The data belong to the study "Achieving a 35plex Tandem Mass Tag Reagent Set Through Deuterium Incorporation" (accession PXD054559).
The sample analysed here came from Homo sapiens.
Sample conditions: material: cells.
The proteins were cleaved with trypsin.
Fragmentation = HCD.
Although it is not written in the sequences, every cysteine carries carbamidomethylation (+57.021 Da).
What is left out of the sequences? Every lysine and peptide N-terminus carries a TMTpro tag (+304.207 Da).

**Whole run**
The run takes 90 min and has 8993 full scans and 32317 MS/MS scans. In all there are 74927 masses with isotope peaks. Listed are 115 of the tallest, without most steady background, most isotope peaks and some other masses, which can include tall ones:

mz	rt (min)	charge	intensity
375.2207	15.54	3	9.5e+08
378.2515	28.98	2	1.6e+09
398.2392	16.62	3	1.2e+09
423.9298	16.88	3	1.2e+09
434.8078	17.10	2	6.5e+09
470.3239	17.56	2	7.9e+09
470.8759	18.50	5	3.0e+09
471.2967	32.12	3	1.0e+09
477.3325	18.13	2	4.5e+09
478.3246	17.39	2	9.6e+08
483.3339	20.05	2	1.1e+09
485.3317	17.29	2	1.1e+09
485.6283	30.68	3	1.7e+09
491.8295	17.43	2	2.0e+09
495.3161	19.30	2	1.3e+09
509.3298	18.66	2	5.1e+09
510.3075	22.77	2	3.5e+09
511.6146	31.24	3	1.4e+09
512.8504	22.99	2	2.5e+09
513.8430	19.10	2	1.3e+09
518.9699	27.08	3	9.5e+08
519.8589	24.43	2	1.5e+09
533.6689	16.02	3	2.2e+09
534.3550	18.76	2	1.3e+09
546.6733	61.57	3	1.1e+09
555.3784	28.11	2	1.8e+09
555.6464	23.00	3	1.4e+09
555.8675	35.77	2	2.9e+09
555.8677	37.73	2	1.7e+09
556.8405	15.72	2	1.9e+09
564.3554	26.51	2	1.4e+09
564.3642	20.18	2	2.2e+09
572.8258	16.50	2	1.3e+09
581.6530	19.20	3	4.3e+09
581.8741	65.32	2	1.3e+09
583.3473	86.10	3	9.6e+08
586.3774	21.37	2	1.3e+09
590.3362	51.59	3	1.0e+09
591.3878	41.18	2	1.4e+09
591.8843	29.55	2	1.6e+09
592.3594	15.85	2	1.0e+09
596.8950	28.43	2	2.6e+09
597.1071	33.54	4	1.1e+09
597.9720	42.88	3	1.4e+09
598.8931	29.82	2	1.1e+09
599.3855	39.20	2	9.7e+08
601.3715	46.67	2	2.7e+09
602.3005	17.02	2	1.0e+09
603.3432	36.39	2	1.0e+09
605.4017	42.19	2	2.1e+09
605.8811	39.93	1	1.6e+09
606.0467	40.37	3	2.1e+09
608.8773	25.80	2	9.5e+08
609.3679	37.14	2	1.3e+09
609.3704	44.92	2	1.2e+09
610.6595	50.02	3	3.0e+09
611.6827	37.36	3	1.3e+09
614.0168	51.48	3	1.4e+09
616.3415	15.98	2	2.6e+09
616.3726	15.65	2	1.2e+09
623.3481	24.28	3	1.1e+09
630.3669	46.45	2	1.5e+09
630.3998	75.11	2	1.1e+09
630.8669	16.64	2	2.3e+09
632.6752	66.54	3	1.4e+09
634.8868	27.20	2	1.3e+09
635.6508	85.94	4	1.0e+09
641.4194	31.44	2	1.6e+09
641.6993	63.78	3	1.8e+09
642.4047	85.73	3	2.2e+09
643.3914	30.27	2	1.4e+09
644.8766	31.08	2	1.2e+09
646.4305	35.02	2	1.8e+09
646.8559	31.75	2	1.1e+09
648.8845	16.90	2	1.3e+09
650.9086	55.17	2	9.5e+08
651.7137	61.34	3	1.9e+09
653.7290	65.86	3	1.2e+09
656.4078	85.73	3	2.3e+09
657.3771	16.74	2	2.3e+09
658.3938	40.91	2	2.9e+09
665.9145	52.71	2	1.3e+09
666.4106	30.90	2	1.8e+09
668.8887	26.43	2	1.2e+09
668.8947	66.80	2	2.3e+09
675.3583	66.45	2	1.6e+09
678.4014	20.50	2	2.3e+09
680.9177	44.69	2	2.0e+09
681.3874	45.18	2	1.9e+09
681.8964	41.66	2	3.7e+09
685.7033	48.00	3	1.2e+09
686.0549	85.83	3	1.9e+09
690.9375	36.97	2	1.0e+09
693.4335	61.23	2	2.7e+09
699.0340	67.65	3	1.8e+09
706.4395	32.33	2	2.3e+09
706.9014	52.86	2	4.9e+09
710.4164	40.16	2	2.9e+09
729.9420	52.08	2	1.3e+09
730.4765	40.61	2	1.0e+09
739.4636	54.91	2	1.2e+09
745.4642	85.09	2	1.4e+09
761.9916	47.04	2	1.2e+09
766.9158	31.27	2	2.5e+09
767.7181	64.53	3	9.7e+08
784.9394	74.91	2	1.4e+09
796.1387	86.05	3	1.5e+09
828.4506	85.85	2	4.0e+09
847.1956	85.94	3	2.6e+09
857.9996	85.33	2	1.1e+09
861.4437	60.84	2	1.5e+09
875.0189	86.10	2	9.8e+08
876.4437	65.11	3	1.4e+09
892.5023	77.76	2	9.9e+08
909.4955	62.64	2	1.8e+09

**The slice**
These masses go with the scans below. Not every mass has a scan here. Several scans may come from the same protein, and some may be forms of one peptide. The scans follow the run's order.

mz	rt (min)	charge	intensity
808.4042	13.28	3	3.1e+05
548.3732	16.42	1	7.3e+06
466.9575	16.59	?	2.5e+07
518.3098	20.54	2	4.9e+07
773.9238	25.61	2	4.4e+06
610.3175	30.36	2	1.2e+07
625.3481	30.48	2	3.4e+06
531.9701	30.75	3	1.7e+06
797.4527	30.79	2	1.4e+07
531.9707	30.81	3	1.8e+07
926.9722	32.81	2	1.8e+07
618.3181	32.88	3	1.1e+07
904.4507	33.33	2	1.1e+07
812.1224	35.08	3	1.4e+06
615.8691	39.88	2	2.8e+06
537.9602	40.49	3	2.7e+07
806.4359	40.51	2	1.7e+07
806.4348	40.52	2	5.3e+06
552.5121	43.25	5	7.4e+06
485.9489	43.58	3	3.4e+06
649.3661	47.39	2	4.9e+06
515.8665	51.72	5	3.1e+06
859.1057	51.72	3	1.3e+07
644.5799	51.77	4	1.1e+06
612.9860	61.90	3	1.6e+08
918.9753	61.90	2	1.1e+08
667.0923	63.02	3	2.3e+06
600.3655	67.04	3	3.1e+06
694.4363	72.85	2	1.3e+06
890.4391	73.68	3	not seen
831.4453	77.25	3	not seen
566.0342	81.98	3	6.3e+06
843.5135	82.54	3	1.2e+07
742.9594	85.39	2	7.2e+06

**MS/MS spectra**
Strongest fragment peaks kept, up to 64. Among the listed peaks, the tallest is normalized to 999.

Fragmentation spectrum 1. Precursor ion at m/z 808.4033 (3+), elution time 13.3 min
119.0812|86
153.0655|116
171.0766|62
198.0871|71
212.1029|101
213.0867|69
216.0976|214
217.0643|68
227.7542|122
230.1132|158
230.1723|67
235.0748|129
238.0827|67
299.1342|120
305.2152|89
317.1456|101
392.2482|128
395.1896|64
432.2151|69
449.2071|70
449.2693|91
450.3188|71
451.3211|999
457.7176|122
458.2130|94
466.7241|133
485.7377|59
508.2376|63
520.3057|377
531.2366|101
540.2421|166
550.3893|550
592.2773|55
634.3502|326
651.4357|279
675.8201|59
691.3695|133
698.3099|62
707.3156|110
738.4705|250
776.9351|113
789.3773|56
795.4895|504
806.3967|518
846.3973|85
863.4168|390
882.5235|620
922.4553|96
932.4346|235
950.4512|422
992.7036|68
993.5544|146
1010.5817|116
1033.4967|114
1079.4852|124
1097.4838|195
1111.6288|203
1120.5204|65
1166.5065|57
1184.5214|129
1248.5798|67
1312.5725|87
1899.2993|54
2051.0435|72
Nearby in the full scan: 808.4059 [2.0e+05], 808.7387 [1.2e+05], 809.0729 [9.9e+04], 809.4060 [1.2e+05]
Proposed peptides:
1) SGANGDGSM[+15.9949]SQTQSGSTVK, confident
Source protein: Protease 1 (P15636, Achromobacter lyticus), a common contaminant
Matched peaks: 451.32 y1, 550.39 y2, 651.44 y3, 738.47 y4, 795.49 y5, 882.52 y6, 1010.58 y7, 1111.63 y8, 392.25 b1, 449.27 b2, 520.31 b3, 634.35 b4, 691.37 b5, 806.40 b6, 863.42 b7, 950.45 b8, 1097.48 b9, 1184.52 b10, 1312.57 b11, 993.55 y7-NH3, 789.38 b6-NH3, 846.40 b7-NH3, 932.43 b8-H2O, 1079.49 b9-H2O, 1120.52 b10-CH4SO, 1166.51 b10-H2O, 1248.58 b11-CH4SO, 922.46 a8, 198.09 int SQ-H2O, 212.10 int QT-H2O, 216.10 int SQ, 217.06 int SM[+15.9949]-H2O, 230.11 int QT, 235.07 int SM[+15.9949], 299.13 int SQT-H2O, 317.15 int SQT, 305.22 whole tag

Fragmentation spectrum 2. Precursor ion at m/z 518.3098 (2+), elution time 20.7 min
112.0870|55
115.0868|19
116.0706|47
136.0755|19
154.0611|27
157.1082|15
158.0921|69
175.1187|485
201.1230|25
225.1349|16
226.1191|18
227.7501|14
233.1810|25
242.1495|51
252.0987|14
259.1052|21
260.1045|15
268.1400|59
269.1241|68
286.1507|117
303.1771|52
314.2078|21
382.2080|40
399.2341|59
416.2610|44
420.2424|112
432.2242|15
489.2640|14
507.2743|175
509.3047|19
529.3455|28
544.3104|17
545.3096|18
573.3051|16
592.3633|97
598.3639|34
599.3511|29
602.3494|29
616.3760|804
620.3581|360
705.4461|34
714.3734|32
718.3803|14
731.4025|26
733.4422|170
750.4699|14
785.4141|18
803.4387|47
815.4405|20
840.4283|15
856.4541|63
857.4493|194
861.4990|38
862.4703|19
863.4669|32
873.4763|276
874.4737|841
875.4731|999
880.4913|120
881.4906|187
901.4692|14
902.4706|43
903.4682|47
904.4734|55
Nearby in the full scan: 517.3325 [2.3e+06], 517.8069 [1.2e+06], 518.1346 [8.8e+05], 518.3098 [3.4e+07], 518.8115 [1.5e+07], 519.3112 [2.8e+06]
Proposed peptides:
1) DSLLAGR, leaning
2) DSLALGR, doubtful
Matched peaks, assuming the first: 175.12 y1, 303.18 y3, 416.26 y4, 529.35 y5, 616.38 y6, 420.24 b1, 507.27 b2, 620.36 b3, 733.44 b4, 861.50 b6, 157.11 y1-H2O, 158.09 y1-NH3, 286.15 y3-NH3, 399.23 y4-NH3, 598.36 y6-H2O, 599.35 y6-NH3, 489.26 b2-H2O, 602.35 b3-H2O, 592.36 a3, 705.45 a4, 509.30 prec-H2O^2+, 201.12 int SL, 242.15 int LAG, 314.21 int SLL, 112.09 immonium R-NH3

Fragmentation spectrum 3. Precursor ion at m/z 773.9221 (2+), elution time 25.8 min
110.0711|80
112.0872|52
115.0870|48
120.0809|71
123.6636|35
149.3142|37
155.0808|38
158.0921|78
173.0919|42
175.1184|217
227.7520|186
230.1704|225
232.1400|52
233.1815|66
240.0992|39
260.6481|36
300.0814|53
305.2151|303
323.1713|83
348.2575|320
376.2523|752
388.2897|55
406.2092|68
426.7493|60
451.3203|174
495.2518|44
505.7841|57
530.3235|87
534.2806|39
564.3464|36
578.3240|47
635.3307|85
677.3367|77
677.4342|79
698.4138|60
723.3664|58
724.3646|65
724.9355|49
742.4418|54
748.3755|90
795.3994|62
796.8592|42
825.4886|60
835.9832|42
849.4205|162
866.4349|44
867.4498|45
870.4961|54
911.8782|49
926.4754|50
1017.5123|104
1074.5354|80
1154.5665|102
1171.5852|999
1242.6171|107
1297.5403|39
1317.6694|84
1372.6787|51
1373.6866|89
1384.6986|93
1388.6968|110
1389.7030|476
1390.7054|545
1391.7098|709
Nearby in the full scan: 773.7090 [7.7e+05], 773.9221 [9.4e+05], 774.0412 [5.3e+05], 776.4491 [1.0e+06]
Proposed peptides:
1) APGPATASAAAAMR, confident
Source protein: Kinesin-like protein KIF7 (KIF7, Q2M1P5)
Matched peaks: 175.12 y1, 677.34 y7, 748.38 y8, 849.42 y9, 1017.51 y11, 1074.54 y12, 1171.59 y13, 376.25 b1, 530.32 b3, 698.41 b5, 870.50 b7, 158.09 y1-NH3, 1154.57 y13-NH3, 348.26 a1, 323.17 int PGPA, 495.25 int PGPATA, 112.09 immonium R-NH3, 305.22 whole tag

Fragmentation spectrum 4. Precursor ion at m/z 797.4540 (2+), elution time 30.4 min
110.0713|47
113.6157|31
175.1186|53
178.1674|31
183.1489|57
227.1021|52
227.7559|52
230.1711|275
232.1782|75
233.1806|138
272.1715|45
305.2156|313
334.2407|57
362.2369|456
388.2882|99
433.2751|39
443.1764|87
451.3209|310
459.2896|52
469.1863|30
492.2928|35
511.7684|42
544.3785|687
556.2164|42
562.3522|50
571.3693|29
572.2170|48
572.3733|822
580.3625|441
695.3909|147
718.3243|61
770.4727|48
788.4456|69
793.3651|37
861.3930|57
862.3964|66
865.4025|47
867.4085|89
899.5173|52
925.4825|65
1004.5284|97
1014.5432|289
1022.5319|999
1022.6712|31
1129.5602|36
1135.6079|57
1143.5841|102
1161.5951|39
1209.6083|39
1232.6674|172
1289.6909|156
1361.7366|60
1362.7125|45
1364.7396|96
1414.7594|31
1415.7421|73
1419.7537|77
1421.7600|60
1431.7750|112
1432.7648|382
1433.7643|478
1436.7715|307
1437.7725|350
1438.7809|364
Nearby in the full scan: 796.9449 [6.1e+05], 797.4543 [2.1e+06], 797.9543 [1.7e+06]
Proposed peptides:
1) GPLPETDEK, fairly confident
Source protein: Protein FRA10AC1 (FRA10AC1, Q70Z53)
Matched peaks: 451.32 y1, 580.36 y2, 695.39 y3, 925.48 y5, 1022.53 y6, 511.77 y6^2+, 1135.61 y7, 1232.67 y8, 362.24 b1, 459.29 b2, 572.37 b3, 899.52 b6, 1014.54 b7, 1143.58 b8, 562.35 y2-H2O, 1004.53 y6-H2O, 334.24 a1, 544.38 a3, 788.45 prec-H2O^2+, 227.10 int PE, 443.18 int PETD, 572.22 int PETDE, 305.22 whole tag

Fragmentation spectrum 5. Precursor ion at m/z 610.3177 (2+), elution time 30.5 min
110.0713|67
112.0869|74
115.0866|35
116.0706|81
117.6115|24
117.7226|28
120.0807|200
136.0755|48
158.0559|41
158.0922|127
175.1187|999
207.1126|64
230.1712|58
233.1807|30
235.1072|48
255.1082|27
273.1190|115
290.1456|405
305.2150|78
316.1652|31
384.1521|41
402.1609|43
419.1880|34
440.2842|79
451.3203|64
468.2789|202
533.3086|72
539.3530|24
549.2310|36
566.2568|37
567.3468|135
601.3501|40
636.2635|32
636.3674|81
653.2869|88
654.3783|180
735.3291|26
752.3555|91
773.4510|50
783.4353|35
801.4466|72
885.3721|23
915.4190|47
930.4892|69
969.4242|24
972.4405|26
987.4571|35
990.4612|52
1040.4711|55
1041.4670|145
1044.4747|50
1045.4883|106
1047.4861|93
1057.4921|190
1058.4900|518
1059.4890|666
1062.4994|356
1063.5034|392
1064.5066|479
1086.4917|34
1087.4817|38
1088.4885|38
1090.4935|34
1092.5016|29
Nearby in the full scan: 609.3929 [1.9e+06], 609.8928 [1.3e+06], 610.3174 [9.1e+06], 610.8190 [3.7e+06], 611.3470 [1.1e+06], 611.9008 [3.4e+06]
Proposed peptides:
1) YVSFEDR, confident
Source protein: Four and a half LIM domains protein 3 (FHL3, Q13643)
Matched peaks: 175.12 y1, 290.15 y2, 419.19 y3, 566.26 y4, 653.29 y5, 752.36 y6, 468.28 b1, 567.35 b2, 654.38 b3, 801.45 b4, 930.49 b5, 158.09 y1-NH3, 273.12 y2-NH3, 402.16 y3-NH3, 549.23 y4-NH3, 636.26 y5-NH3, 735.33 y6-NH3, 636.37 b3-H2O, 783.44 b4-H2O, 440.28 a1, 539.35 a2, 773.45 a4, 207.11 int SF-CO, 235.11 int SF, 112.09 immonium R-NH3, 120.08 immonium F, 136.08 immonium Y, 305.22 whole tag

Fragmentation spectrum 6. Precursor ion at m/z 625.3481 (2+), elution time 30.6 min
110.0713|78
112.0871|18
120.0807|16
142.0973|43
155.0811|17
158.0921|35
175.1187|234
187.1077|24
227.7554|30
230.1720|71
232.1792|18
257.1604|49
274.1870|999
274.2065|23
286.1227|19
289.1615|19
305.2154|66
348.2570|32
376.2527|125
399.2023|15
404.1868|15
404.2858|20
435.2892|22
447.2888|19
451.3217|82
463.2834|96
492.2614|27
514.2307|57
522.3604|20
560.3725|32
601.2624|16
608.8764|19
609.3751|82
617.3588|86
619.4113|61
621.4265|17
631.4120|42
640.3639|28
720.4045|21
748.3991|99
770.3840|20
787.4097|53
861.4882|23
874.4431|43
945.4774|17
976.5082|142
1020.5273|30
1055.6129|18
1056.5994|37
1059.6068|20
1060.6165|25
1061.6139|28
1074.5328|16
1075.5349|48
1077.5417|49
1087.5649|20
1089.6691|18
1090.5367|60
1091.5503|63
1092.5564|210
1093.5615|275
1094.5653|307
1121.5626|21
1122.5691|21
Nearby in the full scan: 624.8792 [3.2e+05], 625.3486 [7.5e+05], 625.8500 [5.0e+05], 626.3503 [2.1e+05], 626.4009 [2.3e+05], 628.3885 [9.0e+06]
Proposed peptides:
1) ASPGMIDVR, confident
Source protein: Kinesin-like protein KIF7 (KIF7, Q2M1P5)
Matched peaks: 175.12 y1, 274.19 y2, 787.41 y7, 874.44 y8, 376.25 b1, 463.28 b2, 617.36 b4, 748.40 b5, 861.49 b6, 976.51 b7, 158.09 y1-NH3, 257.16 y2-NH3, 770.38 y7-NH3, 348.26 a1, 435.29 a2, 720.40 a5, 155.08 int PG, 286.12 int PGM, 514.23 int PGMID, 112.09 immonium R-NH3, 305.22 whole tag

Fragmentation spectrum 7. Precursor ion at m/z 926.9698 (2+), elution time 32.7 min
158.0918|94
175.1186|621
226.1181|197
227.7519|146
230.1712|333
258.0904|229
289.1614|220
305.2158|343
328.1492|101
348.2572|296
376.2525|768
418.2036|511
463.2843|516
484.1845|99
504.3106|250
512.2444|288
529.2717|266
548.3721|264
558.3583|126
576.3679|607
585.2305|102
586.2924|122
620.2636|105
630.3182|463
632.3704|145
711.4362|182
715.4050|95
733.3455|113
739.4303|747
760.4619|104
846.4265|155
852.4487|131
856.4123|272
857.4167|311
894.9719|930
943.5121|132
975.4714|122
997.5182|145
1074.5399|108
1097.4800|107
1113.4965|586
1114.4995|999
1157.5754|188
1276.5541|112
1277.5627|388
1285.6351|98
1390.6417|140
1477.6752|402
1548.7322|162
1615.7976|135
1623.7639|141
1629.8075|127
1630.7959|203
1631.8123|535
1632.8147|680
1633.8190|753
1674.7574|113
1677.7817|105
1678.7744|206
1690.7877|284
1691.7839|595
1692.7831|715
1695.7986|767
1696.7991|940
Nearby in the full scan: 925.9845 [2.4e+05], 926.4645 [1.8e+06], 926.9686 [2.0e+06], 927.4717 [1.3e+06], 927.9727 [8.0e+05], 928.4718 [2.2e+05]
Proposed peptides:
1) AQQM[+15.9949]VEILSDENR, confident
Source protein: Angiomotin (AMOT, Q4VCS5)
Matched peaks: 175.12 y1, 289.16 y2, 418.20 y3, 620.26 y5, 733.35 y6, 846.43 y7, 975.47 y8, 1074.54 y9, 376.25 b1, 504.31 b2, 632.37 b3, 158.09 y1-NH3, 1157.58 y10-CH4SO, 1285.64 y11-CH4SO, 715.41 b4-CH4SO, 943.51 b6-CH4SO, 348.26 a1, 894.97 prec-CH4SO^2+, 305.22 whole tag
Likely co-fragmented peptide: ASLYPCPETPQER, 2+, precursor 926.47. Ions: 463.28 b2, 529.27 y4, 576.37 b3, 630.32 y5, 739.43 b4, 856.41 y7, 1113.50 y9, 1276.55 y10

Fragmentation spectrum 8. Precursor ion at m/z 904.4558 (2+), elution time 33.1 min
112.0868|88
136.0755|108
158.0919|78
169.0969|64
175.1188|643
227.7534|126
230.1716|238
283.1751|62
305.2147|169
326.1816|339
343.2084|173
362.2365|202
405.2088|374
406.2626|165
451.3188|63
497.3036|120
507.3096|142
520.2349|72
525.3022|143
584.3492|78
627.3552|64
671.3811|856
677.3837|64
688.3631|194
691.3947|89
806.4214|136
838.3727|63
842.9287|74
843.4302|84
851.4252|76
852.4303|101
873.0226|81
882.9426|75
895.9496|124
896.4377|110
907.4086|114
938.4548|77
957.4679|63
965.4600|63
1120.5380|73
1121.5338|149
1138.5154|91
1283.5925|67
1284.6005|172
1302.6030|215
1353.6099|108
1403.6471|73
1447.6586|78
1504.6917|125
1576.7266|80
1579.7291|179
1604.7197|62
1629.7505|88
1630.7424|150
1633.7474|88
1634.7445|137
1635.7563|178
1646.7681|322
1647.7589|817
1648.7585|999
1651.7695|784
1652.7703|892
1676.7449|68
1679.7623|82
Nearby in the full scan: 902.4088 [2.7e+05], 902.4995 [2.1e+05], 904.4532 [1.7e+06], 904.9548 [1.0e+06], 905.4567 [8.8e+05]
Proposed peptides:
1) GYYYNGDSAGLPAR, fairly confident
Source protein: Ubiquitin-like modifier-activating enzyme ATG7 (ATG7, O95352)
Matched peaks: 175.12 y1, 343.21 y3, 584.35 y6, 671.38 y7, 843.43 y9, 957.47 y10, 1120.54 y11, 1283.59 y12, 362.24 b1, 525.30 b2, 688.36 b3, 851.43 b4, 965.46 b5, 158.09 y1-NH3, 326.18 y3-NH3, 1447.66 b11-H2O, 497.30 a2, 895.95 prec-NH3^2+, 112.09 immonium R-NH3, 136.08 immonium Y, 305.21 whole tag

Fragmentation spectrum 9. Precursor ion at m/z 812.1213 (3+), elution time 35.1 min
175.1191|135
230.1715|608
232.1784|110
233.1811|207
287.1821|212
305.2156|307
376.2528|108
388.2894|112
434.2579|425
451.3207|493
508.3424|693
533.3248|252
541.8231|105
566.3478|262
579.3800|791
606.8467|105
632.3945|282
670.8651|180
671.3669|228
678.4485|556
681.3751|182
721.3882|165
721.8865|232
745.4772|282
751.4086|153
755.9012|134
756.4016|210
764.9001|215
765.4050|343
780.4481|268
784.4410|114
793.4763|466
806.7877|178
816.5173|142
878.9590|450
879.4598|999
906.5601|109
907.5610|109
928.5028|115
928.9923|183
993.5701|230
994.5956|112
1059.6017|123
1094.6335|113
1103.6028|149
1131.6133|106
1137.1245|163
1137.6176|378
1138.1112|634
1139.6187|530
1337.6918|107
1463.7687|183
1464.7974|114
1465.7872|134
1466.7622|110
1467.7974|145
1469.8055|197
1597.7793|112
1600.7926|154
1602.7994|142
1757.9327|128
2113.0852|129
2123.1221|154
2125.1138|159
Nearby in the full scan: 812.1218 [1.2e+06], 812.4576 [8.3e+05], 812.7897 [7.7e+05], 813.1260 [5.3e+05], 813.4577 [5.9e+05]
Proposed peptides:
1) ESKEEETSIDVAGK, confident
Source protein: Monocarboxylate transporter 1 (SLC16A1, P53985)
Matched peaks: 451.32 y1, 508.34 y2, 579.38 y3, 678.45 y4, 793.48 y5, 906.56 y6, 1094.63 y8, 434.26 b1, 541.82 b4^2+, 670.87 b6^2+, 721.39 b7^2+, 764.90 b8^2+, 878.96 b10^2+, 928.50 b11^2+, 1463.77 y11-H2O, 755.90 b8-H2O^2+, 305.22 whole tag, 671.37 b6^2+ isotope, 721.89 b7^2+ isotope, 756.40 b8-H2O^2+ isotope, 765.41 b8^2+ isotope, 907.56 y6 isotope

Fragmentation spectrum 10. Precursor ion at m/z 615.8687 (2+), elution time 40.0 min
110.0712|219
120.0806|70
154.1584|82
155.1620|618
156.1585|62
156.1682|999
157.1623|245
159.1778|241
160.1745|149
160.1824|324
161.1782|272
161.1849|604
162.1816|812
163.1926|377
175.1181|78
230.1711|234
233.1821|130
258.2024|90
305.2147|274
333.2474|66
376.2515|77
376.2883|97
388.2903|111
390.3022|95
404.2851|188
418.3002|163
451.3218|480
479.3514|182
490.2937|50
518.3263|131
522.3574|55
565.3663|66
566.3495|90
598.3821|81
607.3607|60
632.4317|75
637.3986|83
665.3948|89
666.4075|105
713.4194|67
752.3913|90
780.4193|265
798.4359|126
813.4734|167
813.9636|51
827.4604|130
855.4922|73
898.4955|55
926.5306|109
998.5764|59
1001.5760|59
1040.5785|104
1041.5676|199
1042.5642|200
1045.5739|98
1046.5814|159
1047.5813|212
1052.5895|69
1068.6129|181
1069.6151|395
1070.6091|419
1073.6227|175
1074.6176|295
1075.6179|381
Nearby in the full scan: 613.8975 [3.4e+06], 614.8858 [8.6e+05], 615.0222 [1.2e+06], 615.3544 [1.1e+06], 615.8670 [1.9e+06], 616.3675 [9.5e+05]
Proposed peptides: no reliable match

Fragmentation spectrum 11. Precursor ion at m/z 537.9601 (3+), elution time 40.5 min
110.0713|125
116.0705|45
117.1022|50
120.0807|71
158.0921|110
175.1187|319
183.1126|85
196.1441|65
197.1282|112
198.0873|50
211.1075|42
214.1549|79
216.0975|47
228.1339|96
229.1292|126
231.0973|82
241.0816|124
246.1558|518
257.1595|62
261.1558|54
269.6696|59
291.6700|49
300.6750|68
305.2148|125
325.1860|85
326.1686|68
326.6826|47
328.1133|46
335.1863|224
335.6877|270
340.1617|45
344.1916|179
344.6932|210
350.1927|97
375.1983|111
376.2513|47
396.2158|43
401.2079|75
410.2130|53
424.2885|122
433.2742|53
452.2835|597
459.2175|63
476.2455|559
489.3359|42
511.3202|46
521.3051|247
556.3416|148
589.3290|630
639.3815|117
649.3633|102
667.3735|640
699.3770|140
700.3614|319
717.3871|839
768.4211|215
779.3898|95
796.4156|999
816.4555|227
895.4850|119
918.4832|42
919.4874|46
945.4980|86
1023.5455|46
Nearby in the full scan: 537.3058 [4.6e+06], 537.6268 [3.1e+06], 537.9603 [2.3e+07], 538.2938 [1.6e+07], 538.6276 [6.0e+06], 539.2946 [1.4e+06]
Proposed peptides:
1) FSQEVQITEAR, confident
Source protein: Ribonucleoside-diphosphate reductase subunit M2 (RRM2, P31350)
Matched peaks: 175.12 y1, 246.16 y2, 375.20 y3, 476.25 y4, 589.33 y5, 717.39 y6, 816.46 y7, 945.50 y8, 452.28 b1, 667.37 b3, 796.42 b4, 895.49 b5, 1023.55 b6, 158.09 y1-NH3, 229.13 y2-NH3, 459.22 y4-NH3, 699.38 y6-H2O, 700.36 y6-NH3, 350.19 y6-H2O^2+, 521.31 b2-H2O, 649.36 b3-H2O, 779.39 b4-NH3, 424.29 a1, 511.32 a2, 639.38 a3, 768.42 a4, 198.09 int SQ-H2O, 216.10 int SQ, 228.13 int VQ, 231.10 int TE, 120.08 immonium F, 305.21 whole tag

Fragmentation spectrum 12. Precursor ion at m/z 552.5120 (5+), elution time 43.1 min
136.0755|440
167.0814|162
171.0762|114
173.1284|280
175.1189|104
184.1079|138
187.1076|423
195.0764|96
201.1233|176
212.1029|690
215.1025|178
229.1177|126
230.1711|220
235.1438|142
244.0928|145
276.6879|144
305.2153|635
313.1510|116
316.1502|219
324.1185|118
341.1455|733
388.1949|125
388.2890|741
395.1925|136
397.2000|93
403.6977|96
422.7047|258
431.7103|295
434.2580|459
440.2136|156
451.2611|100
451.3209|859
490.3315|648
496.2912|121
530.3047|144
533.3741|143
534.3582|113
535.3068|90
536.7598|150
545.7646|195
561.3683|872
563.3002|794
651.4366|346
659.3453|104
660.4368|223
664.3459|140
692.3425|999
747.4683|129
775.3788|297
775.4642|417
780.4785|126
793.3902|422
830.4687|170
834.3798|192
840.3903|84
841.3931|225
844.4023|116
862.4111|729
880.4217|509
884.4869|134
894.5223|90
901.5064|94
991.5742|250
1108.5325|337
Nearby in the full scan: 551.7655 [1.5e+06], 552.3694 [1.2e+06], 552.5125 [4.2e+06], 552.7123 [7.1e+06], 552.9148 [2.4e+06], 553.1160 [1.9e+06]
Proposed peptides:
1) EEETSIDVAGKPNEVTK, confident
Source protein: Monocarboxylate transporter 1 (SLC16A1, P53985)
Matched peaks: 451.32 y1, 276.69 y2^2+, 651.44 y3, 780.48 y4, 894.52 y5, 991.57 y6, 496.29 y6^2+, 434.26 b1, 563.30 b2, 692.34 b3, 793.39 b4, 880.42 b5, 1108.53 b7, 884.49 b11^2+, 534.36 y2-H2O, 775.38 b4-H2O, 862.41 b5-H2O, 535.31 a2, 664.35 a3, 316.15 int SID, 341.15 int PNE, 440.21 int PNEV, 561.37 int AGK, 660.44 int VAGK, 305.22 whole tag

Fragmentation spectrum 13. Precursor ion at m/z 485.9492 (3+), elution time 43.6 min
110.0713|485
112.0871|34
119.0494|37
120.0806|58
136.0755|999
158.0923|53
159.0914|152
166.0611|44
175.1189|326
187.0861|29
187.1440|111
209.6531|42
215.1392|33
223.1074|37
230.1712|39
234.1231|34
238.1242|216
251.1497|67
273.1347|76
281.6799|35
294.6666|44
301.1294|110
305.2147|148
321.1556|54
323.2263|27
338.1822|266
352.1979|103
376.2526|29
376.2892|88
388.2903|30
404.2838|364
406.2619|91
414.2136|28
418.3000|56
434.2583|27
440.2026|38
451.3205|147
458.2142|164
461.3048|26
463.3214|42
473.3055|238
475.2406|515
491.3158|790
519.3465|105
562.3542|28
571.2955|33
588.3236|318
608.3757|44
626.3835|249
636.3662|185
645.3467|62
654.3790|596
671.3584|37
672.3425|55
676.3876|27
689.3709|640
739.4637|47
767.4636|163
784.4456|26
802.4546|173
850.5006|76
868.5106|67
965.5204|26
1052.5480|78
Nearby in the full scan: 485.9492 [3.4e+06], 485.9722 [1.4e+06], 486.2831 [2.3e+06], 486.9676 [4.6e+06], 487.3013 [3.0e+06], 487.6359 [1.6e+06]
Proposed peptides:
1) VSYLTIHYR, confident
Source protein: RB-associated KRAB zinc finger protein (RBAK, Q9NYW8)
Matched peaks: 175.12 y1, 338.18 y2, 475.24 y3, 238.12 y3^2+, 588.32 y4, 294.67 y4^2+, 689.37 y5, 802.45 y6, 965.52 y7, 1052.55 y8, 404.28 b1, 491.32 b2, 654.38 b3, 767.46 b4, 868.51 b5, 158.09 y1-NH3, 321.16 y2-NH3, 458.21 y3-NH3, 571.30 y4-NH3, 671.36 y5-H2O, 672.34 y5-NH3, 784.45 y6-H2O, 473.31 b2-H2O, 636.37 b3-H2O, 850.50 b5-H2O, 376.29 a1, 463.32 a2, 626.38 a3, 739.46 a4, 187.14 int LT-CO, 215.14 int LT, 251.15 int IH, 273.13 int HY-CO, 301.13 int HY, 352.20 int TIH, 414.21 int IHY, 110.07 immonium H, 112.09 immonium R-NH3, 136.08 immonium Y, 305.21 whole tag

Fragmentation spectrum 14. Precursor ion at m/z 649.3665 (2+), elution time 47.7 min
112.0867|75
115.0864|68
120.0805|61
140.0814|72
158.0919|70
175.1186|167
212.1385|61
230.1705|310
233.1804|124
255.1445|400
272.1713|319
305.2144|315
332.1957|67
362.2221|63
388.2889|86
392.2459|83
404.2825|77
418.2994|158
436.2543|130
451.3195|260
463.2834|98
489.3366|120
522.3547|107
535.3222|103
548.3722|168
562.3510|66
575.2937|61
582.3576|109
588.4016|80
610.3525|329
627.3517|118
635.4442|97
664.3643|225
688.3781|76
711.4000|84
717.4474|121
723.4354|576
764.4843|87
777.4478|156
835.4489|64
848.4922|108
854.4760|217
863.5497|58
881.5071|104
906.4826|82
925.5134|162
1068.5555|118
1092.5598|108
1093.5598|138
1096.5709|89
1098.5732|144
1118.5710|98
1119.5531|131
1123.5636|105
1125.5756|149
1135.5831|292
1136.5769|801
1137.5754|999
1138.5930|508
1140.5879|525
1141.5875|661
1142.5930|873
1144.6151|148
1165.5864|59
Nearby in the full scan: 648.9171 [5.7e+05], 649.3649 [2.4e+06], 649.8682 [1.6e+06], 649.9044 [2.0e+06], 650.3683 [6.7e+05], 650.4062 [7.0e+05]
Proposed peptides:
1) SAFLMATPR, confident
Source protein: 116 kDa U5 small nuclear ribonucleoprotein component (EFTUD2, Q15029)
Matched peaks: 175.12 y1, 272.17 y2, 575.29 y5, 688.38 y6, 835.45 y7, 906.48 y8, 392.25 b1, 463.28 b2, 610.35 b3, 723.44 b4, 854.48 b5, 925.51 b6, 158.09 y1-NH3, 255.14 y2-NH3, 582.36 a3, 332.20 int AFL, 112.09 immonium R-NH3, 120.08 immonium F, 305.21 whole tag

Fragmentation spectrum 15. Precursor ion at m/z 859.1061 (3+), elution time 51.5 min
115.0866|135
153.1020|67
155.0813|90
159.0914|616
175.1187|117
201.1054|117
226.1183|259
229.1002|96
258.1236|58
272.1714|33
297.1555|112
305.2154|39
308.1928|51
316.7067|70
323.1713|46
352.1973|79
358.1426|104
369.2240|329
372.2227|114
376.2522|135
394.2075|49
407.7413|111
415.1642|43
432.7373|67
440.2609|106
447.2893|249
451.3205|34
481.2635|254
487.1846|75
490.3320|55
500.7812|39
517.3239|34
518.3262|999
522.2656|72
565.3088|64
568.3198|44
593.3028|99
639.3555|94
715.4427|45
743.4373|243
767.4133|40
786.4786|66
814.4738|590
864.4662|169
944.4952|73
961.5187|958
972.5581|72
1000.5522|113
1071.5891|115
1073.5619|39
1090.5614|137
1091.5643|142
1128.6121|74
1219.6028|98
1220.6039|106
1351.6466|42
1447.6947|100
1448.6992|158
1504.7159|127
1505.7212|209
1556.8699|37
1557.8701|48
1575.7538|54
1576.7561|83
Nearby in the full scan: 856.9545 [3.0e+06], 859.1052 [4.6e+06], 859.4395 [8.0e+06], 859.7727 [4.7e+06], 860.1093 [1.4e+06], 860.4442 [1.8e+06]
Proposed peptides:
1) AAAPQAWAGPMEEPPQAQAPPR, confident
Source protein: Drebrin (DBN1, Q16643)
Matched peaks: 175.12 y1, 272.17 y2, 369.22 y3, 440.26 y4, 568.32 y5, 639.36 y6, 767.41 y7, 864.47 y8, 432.74 y8^2+, 961.52 y9, 481.26 y9^2+, 1090.56 y10, 1219.60 y11, 1447.69 y13, 1504.72 y14, 1575.75 y15, 376.25 b1, 447.29 b2, 518.33 b3, 743.44 b5, 814.47 b6, 1000.55 b7, 1071.59 b8, 1128.61 b9, 352.20 y3-NH3, 944.50 y9-NH3, 490.33 a3, 715.44 a5, 786.48 a6, 972.56 a7, 155.08 int GP, 201.11 int PM-CO, 226.12 int PQ, 229.10 int PM, 258.12 int AW, 297.16 int APQ, 323.17 int PPQ, 358.14 int PME, 394.21 int PPQA, 415.16 int GPME, 487.18 int PMEE, 522.27 int PPQAQ, 593.30 int PPQAQA, 159.09 immonium W, 305.22 whole tag, 1091.56 y10 isotope, 1220.60 y11 isotope, 1448.70 y13 isotope, 1505.72 y14 isotope, 1576.76 y15 isotope

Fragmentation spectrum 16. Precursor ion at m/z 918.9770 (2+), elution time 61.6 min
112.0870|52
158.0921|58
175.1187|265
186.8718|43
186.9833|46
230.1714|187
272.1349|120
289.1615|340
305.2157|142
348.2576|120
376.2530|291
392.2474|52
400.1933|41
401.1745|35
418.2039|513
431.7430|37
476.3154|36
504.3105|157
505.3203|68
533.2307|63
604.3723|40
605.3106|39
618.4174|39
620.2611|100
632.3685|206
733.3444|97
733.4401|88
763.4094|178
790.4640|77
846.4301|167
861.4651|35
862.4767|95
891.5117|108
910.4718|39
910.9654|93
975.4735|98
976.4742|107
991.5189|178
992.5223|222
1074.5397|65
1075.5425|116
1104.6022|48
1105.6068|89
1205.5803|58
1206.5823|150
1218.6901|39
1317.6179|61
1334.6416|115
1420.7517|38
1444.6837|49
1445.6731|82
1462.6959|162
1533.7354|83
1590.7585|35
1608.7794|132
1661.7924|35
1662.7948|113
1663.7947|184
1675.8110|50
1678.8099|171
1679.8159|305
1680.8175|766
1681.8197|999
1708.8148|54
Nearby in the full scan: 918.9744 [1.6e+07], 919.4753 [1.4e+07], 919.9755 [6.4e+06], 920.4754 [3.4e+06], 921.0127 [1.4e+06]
Against scan 7, the neutral mass is about 15.99 Da lighter. The peaks in common include scan 7's y1, y2, y3, y5, y6, y7, y8 and y9.
Proposed peptides:
1) AQQMVEILSDENR, confident
Source protein: Angiomotin (AMOT, Q4VCS5)
Matched peaks: 175.12 y1, 289.16 y2, 418.20 y3, 533.23 y4, 620.26 y5, 733.34 y6, 846.43 y7, 975.47 y8, 1074.54 y9, 1205.58 y10, 376.25 b1, 504.31 b2, 632.37 b3, 763.41 b4, 862.48 b5, 991.52 b6, 1104.60 b7, 158.09 y1-NH3, 272.13 y2-NH3, 400.19 y3-H2O, 401.17 y3-NH3, 1444.68 y12-NH3, 348.26 a1, 476.32 a2, 604.37 a3, 112.09 immonium R-NH3, 305.22 whole tag, 976.47 y8 isotope, 992.52 b6 isotope

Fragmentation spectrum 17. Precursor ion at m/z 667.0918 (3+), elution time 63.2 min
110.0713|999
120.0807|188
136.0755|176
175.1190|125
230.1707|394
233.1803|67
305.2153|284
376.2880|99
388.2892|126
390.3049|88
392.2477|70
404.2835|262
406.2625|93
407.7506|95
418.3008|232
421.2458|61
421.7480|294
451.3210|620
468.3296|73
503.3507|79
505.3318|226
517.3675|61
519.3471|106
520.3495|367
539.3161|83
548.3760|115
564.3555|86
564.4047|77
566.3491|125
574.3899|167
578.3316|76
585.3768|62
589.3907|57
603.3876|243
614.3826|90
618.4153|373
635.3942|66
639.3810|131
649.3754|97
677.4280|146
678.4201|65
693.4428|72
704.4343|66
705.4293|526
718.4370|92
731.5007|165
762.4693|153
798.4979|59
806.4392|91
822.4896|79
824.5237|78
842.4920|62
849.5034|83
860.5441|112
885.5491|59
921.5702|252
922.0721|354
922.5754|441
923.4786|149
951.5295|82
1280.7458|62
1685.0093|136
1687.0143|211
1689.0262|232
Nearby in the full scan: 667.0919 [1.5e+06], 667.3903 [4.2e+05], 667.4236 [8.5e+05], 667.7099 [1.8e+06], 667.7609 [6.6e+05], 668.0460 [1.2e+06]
Proposed peptides:
1) VVKLEEELK, confident
Source protein: Angiomotin (AMOT, Q4VCS5)
Matched peaks: 451.32 y1, 564.40 y2, 693.44 y3, 822.49 y4, 951.53 y5, 798.50 y8^2+, 404.28 b1, 503.35 b2, 468.33 b3^2+, 589.39 b5^2+, 718.44 b7^2+, 376.29 a1, 305.22 whole tag

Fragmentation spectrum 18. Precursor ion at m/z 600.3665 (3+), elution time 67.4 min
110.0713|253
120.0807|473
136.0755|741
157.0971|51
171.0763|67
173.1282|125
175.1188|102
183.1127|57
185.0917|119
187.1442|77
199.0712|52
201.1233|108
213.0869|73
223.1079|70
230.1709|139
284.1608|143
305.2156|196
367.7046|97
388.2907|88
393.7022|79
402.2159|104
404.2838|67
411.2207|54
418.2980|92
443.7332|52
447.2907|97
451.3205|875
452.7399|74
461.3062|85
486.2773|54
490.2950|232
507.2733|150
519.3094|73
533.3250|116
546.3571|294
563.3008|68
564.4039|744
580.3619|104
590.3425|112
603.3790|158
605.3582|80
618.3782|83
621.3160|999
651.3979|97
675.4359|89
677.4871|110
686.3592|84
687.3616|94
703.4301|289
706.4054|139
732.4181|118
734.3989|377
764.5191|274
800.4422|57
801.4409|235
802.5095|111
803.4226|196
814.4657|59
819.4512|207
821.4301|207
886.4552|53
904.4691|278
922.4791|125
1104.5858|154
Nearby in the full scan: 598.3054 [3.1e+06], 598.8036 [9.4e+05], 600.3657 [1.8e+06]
Proposed peptides:
1) SDNISTISILK, confident
Source protein: BBSome complex member BBS7 (BBS7, Q8IWZ6)
Matched peaks: 451.32 y1, 564.40 y2, 677.49 y3, 764.52 y4, 507.27 b2, 621.32 b3, 734.40 b4, 821.43 b5, 922.48 b6, 803.42 b5-H2O, 904.47 b6-H2O, 1104.59 b8-H2O, 706.41 a4, 305.22 whole tag

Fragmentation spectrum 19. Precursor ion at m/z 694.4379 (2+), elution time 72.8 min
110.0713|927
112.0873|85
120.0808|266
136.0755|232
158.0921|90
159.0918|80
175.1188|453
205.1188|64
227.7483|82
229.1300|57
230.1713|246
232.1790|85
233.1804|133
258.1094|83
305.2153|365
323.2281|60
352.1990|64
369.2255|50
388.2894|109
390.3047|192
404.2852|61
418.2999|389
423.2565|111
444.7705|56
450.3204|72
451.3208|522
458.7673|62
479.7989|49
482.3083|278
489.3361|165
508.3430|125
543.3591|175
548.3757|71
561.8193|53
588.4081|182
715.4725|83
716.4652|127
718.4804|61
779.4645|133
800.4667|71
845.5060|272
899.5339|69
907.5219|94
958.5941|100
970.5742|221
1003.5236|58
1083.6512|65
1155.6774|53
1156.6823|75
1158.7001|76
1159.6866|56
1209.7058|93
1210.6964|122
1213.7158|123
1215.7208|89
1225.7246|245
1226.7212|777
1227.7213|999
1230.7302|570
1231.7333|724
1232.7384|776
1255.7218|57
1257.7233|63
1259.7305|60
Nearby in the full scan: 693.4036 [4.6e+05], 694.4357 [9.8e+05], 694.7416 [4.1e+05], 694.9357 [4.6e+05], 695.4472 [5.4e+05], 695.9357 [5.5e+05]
Proposed peptides:
1) LAVQEILAAR, fairly confident
Source protein: Ankyrin repeat domain-containing protein 33B (ANKRD33B, A6NCL7)
Matched peaks: 175.12 y1, 543.36 y5, 800.47 y7, 899.53 y8, 970.57 y9, 418.30 b1, 489.34 b2, 588.41 b3, 716.47 b4, 845.51 b5, 958.59 b6, 158.09 y1-NH3, 229.13 y2-NH3, 390.30 a1, 112.09 immonium R-NH3, 305.22 whole tag

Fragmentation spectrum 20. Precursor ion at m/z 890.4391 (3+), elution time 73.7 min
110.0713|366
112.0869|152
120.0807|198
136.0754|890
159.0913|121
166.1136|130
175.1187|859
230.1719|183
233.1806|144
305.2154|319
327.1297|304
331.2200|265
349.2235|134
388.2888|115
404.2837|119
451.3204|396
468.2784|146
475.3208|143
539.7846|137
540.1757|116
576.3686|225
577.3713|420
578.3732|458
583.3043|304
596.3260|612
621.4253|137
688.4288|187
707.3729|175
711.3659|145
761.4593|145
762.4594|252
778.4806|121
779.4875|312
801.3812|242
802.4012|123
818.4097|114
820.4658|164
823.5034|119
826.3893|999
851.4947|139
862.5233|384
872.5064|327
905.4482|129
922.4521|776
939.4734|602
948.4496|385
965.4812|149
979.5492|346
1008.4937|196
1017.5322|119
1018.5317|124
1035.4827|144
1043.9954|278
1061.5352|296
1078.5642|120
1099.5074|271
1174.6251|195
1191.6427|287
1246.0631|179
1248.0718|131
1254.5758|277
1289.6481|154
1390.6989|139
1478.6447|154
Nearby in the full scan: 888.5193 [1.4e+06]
Proposed peptides:
1) YDQDLCYTDILFTEQERGV, fairly confident
Source protein: 116 kDa U5 small nuclear ribonucleoprotein component (EFTUD2, Q15029)
Matched peaks: 818.41 y7, 965.48 y8, 1078.56 y9, 539.78 y9^2+, 1191.64 y10, 596.33 y10^2+, 922.45 y15^2+, 1044.00 y17^2+, 468.28 b1, 583.30 b2, 711.37 b3, 826.39 b4, 939.47 b5, 1099.51 b6, 1478.64 b9, 1248.07 b17^2+, 801.38 y7-NH3, 948.45 y8-NH3, 1061.54 y9-NH3, 1174.63 y10-NH3, 1289.65 y11-NH3, 1390.70 y12-NH3, 1035.48 y17-NH3^2+, 540.18 int CYTD, 112.09 immonium R-NH3, 120.08 immonium F, 136.08 immonium Y, 305.22 whole tag

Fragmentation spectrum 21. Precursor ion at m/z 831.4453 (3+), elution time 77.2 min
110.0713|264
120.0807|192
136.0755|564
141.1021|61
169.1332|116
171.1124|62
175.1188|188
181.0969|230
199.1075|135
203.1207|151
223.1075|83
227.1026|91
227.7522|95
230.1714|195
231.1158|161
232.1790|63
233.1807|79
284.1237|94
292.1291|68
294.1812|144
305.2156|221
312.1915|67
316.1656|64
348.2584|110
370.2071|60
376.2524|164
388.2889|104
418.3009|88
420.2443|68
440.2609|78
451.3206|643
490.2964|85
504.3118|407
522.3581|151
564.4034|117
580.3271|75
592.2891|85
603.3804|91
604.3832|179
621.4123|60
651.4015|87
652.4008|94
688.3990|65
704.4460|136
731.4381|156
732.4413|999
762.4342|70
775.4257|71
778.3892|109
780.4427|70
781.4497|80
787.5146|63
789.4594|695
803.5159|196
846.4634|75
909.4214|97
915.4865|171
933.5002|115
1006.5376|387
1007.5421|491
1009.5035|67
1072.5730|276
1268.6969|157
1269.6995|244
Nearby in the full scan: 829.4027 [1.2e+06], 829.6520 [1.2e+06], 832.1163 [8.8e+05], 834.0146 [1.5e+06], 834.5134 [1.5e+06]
Proposed peptides:
1) AQPSSASYQPVPADPFAIVSR, confident
Source protein: Angiomotin (AMOT, Q4VCS5)
Matched peaks: 175.12 y1, 789.46 y7, 1072.57 y10, 1268.70 y12, 376.25 b1, 504.31 b2, 688.40 b4, 775.43 b5, 846.46 b6, 933.50 b7, 915.49 b7-H2O, 348.26 a1, 284.12 int PAD, 294.18 int PVP, 316.17 int PFA, 120.08 immonium F, 136.08 immonium Y, 305.22 whole tag, 1269.70 y12 isotope

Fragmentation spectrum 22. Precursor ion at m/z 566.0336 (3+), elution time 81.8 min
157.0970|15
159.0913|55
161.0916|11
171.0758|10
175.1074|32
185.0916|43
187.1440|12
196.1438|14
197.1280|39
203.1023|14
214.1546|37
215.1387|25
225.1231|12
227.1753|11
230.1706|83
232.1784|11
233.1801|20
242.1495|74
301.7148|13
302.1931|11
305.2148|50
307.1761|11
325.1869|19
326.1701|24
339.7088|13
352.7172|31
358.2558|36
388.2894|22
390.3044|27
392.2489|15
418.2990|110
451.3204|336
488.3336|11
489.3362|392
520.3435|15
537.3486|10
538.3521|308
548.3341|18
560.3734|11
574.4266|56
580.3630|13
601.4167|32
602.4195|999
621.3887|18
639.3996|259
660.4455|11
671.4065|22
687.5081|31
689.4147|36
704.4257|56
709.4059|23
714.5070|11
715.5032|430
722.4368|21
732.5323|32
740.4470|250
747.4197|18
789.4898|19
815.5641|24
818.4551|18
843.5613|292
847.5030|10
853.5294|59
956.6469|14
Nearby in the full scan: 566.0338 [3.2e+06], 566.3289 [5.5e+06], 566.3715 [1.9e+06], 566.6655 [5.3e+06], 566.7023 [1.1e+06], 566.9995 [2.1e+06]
Proposed peptides:
1) LALIQITTSK, confident
Source protein: BBSome complex member BBS7 (BBS7, Q8IWZ6)
Matched peaks: 451.32 y1, 538.35 y2, 639.40 y3, 740.45 y4, 853.53 y5, 418.30 b1, 489.34 b2, 602.42 b3, 715.50 b4, 843.56 b5, 956.65 b6, 520.34 y2-H2O, 621.39 y3-H2O, 722.44 y4-H2O, 390.30 a1, 574.43 a3, 687.51 a4, 815.56 a5, 175.11 int TT-CO, 185.09 int TT-H2O, 187.14 int IT-CO, 197.13 int IT-H2O, 203.10 int TT, 214.15 int IQ-CO, 215.14 int IT, 227.18 int LI, 242.15 int IQ, 305.21 whole tag

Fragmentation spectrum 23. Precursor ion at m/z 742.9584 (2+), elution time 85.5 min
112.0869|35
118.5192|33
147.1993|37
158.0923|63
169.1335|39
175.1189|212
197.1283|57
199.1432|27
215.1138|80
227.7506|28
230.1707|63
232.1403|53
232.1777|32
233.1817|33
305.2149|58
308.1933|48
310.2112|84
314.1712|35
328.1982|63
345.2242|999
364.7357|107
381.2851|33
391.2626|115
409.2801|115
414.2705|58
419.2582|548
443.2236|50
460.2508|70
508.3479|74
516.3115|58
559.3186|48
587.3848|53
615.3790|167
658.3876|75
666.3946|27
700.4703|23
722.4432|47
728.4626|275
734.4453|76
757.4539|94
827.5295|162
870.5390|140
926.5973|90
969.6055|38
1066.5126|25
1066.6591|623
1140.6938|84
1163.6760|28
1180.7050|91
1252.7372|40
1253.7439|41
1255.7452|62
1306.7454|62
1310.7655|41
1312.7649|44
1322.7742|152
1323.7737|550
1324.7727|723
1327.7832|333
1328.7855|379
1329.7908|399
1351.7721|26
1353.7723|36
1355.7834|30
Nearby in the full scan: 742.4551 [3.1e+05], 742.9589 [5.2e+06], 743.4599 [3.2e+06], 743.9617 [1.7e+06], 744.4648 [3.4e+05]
Proposed peptides:
1) NPVLVVVDLGR, confident
Source protein: Intermembrane lipid transfer protein VPS13D (VPS13D, Q5THJ4)
Matched peaks: 175.12 y1, 232.14 y2, 345.22 y3, 460.25 y4, 559.32 y5, 658.39 y6, 757.45 y7, 870.54 y8, 969.61 y9, 1066.66 y10, 419.26 b1, 516.31 b2, 615.38 b3, 728.46 b4, 827.53 b5, 926.60 b6, 1140.69 b8, 158.09 y1-NH3, 215.11 y2-NH3, 328.20 y3-NH3, 443.22 y4-NH3, 391.26 a1, 587.38 a3, 700.47 a4, 734.45 prec-NH3^2+, 169.13 int PV-CO, 197.13 int PV, 199.14 int VV, 310.21 int PVL, 314.17 int VVD, 409.28 int PVLV, 508.35 int PVLVV, 112.09 immonium R-NH3, 305.21 whole tag

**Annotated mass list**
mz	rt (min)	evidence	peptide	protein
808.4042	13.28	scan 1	SGANGDGSM[+15.9949]SQTQSGSTVK	Protease 1 (P15636) of Achromobacter lyticus, a contaminant
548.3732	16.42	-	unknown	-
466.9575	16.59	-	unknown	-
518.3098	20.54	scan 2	DSLLAGR (uncertain)	-
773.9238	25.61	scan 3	APGPATASAAAAMR	KIF7
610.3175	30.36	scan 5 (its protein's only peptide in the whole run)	YVSFEDR	FHL3 (rests on one peptide)
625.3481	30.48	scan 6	ASPGMIDVR	KIF7
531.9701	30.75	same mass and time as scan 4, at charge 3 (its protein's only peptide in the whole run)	GPLPETDEK	FRA10AC1 (rests on one peptide)
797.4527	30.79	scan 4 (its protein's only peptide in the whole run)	GPLPETDEK	FRA10AC1 (rests on one peptide)
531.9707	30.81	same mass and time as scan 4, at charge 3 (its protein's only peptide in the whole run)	GPLPETDEK	FRA10AC1 (rests on one peptide)
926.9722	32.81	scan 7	AQQM[+15.9949]VEILSDENR	AMOT
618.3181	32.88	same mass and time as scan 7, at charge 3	AQQM[+15.9949]VEILSDENR	AMOT
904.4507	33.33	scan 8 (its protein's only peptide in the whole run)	GYYYNGDSAGLPAR	ATG7 (rests on one peptide)
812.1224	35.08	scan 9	ESKEEETSIDVAGK	SLC16A1
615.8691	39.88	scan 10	unknown	-
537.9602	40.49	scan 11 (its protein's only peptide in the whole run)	FSQEVQITEAR	RRM2 (rests on one peptide)
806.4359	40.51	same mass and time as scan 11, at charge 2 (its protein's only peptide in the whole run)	FSQEVQITEAR	RRM2 (rests on one peptide)
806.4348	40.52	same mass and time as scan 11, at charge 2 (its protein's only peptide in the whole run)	FSQEVQITEAR	RRM2 (rests on one peptide)
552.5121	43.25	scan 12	EEETSIDVAGKPNEVTK	SLC16A1
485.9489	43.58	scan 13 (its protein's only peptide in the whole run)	VSYLTIHYR	RBAK (rests on one peptide)
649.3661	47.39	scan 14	SAFLMATPR	EFTUD2
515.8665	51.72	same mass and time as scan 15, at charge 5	AAAPQAWAGPMEEPPQAQAPPR	DBN1
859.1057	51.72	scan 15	AAAPQAWAGPMEEPPQAQAPPR	DBN1
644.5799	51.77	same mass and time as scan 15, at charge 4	AAAPQAWAGPMEEPPQAQAPPR	DBN1
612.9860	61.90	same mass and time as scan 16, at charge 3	AQQMVEILSDENR	AMOT
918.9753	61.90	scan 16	AQQMVEILSDENR	AMOT
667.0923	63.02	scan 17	VVKLEEELK	AMOT
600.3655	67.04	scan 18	SDNISTISILK	BBS7
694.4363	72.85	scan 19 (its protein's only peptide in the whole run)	LAVQEILAAR	ANKRD33B (rests on one peptide)
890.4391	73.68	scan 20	YDQDLCYTDILFTEQERGV	EFTUD2
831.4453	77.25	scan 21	AQPSSASYQPVPADPFAIVSR	AMOT
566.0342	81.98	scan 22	LALIQITTSK	BBS7
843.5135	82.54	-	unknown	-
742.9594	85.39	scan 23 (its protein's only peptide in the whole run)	NPVLVVVDLGR	VPS13D (rests on one peptide)

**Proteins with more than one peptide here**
- Scans 3 and 6: 2 peptides of Kinesin-like protein KIF7 (KIF7, Q2M1P5). These scans cover residues 391-404 and 1331-1339 of its 1343 residues.
- Scans 7, 16, 17 and 21: 3 peptides of Angiomotin (AMOT, Q4VCS5). These scans cover residues 413-446 and 586-594 of its 1084 residues.
- Scans 9 and 12: 2 peptides of Monocarboxylate transporter 1 (SLC16A1, P53985). These scans cover residues 460-479 of its 500 residues.
- Scans 14 and 20: 2 peptides of 116 kDa U5 small nuclear ribonucleoprotein component (EFTUD2, Q15029). These scans cover residues 161-179 and 818-826 of its 972 residues.
- Scans 18 and 22: 2 peptides of BBSome complex member BBS7 (BBS7, Q8IWZ6). These scans cover residues 216-225 and 567-577 of its 715 residues.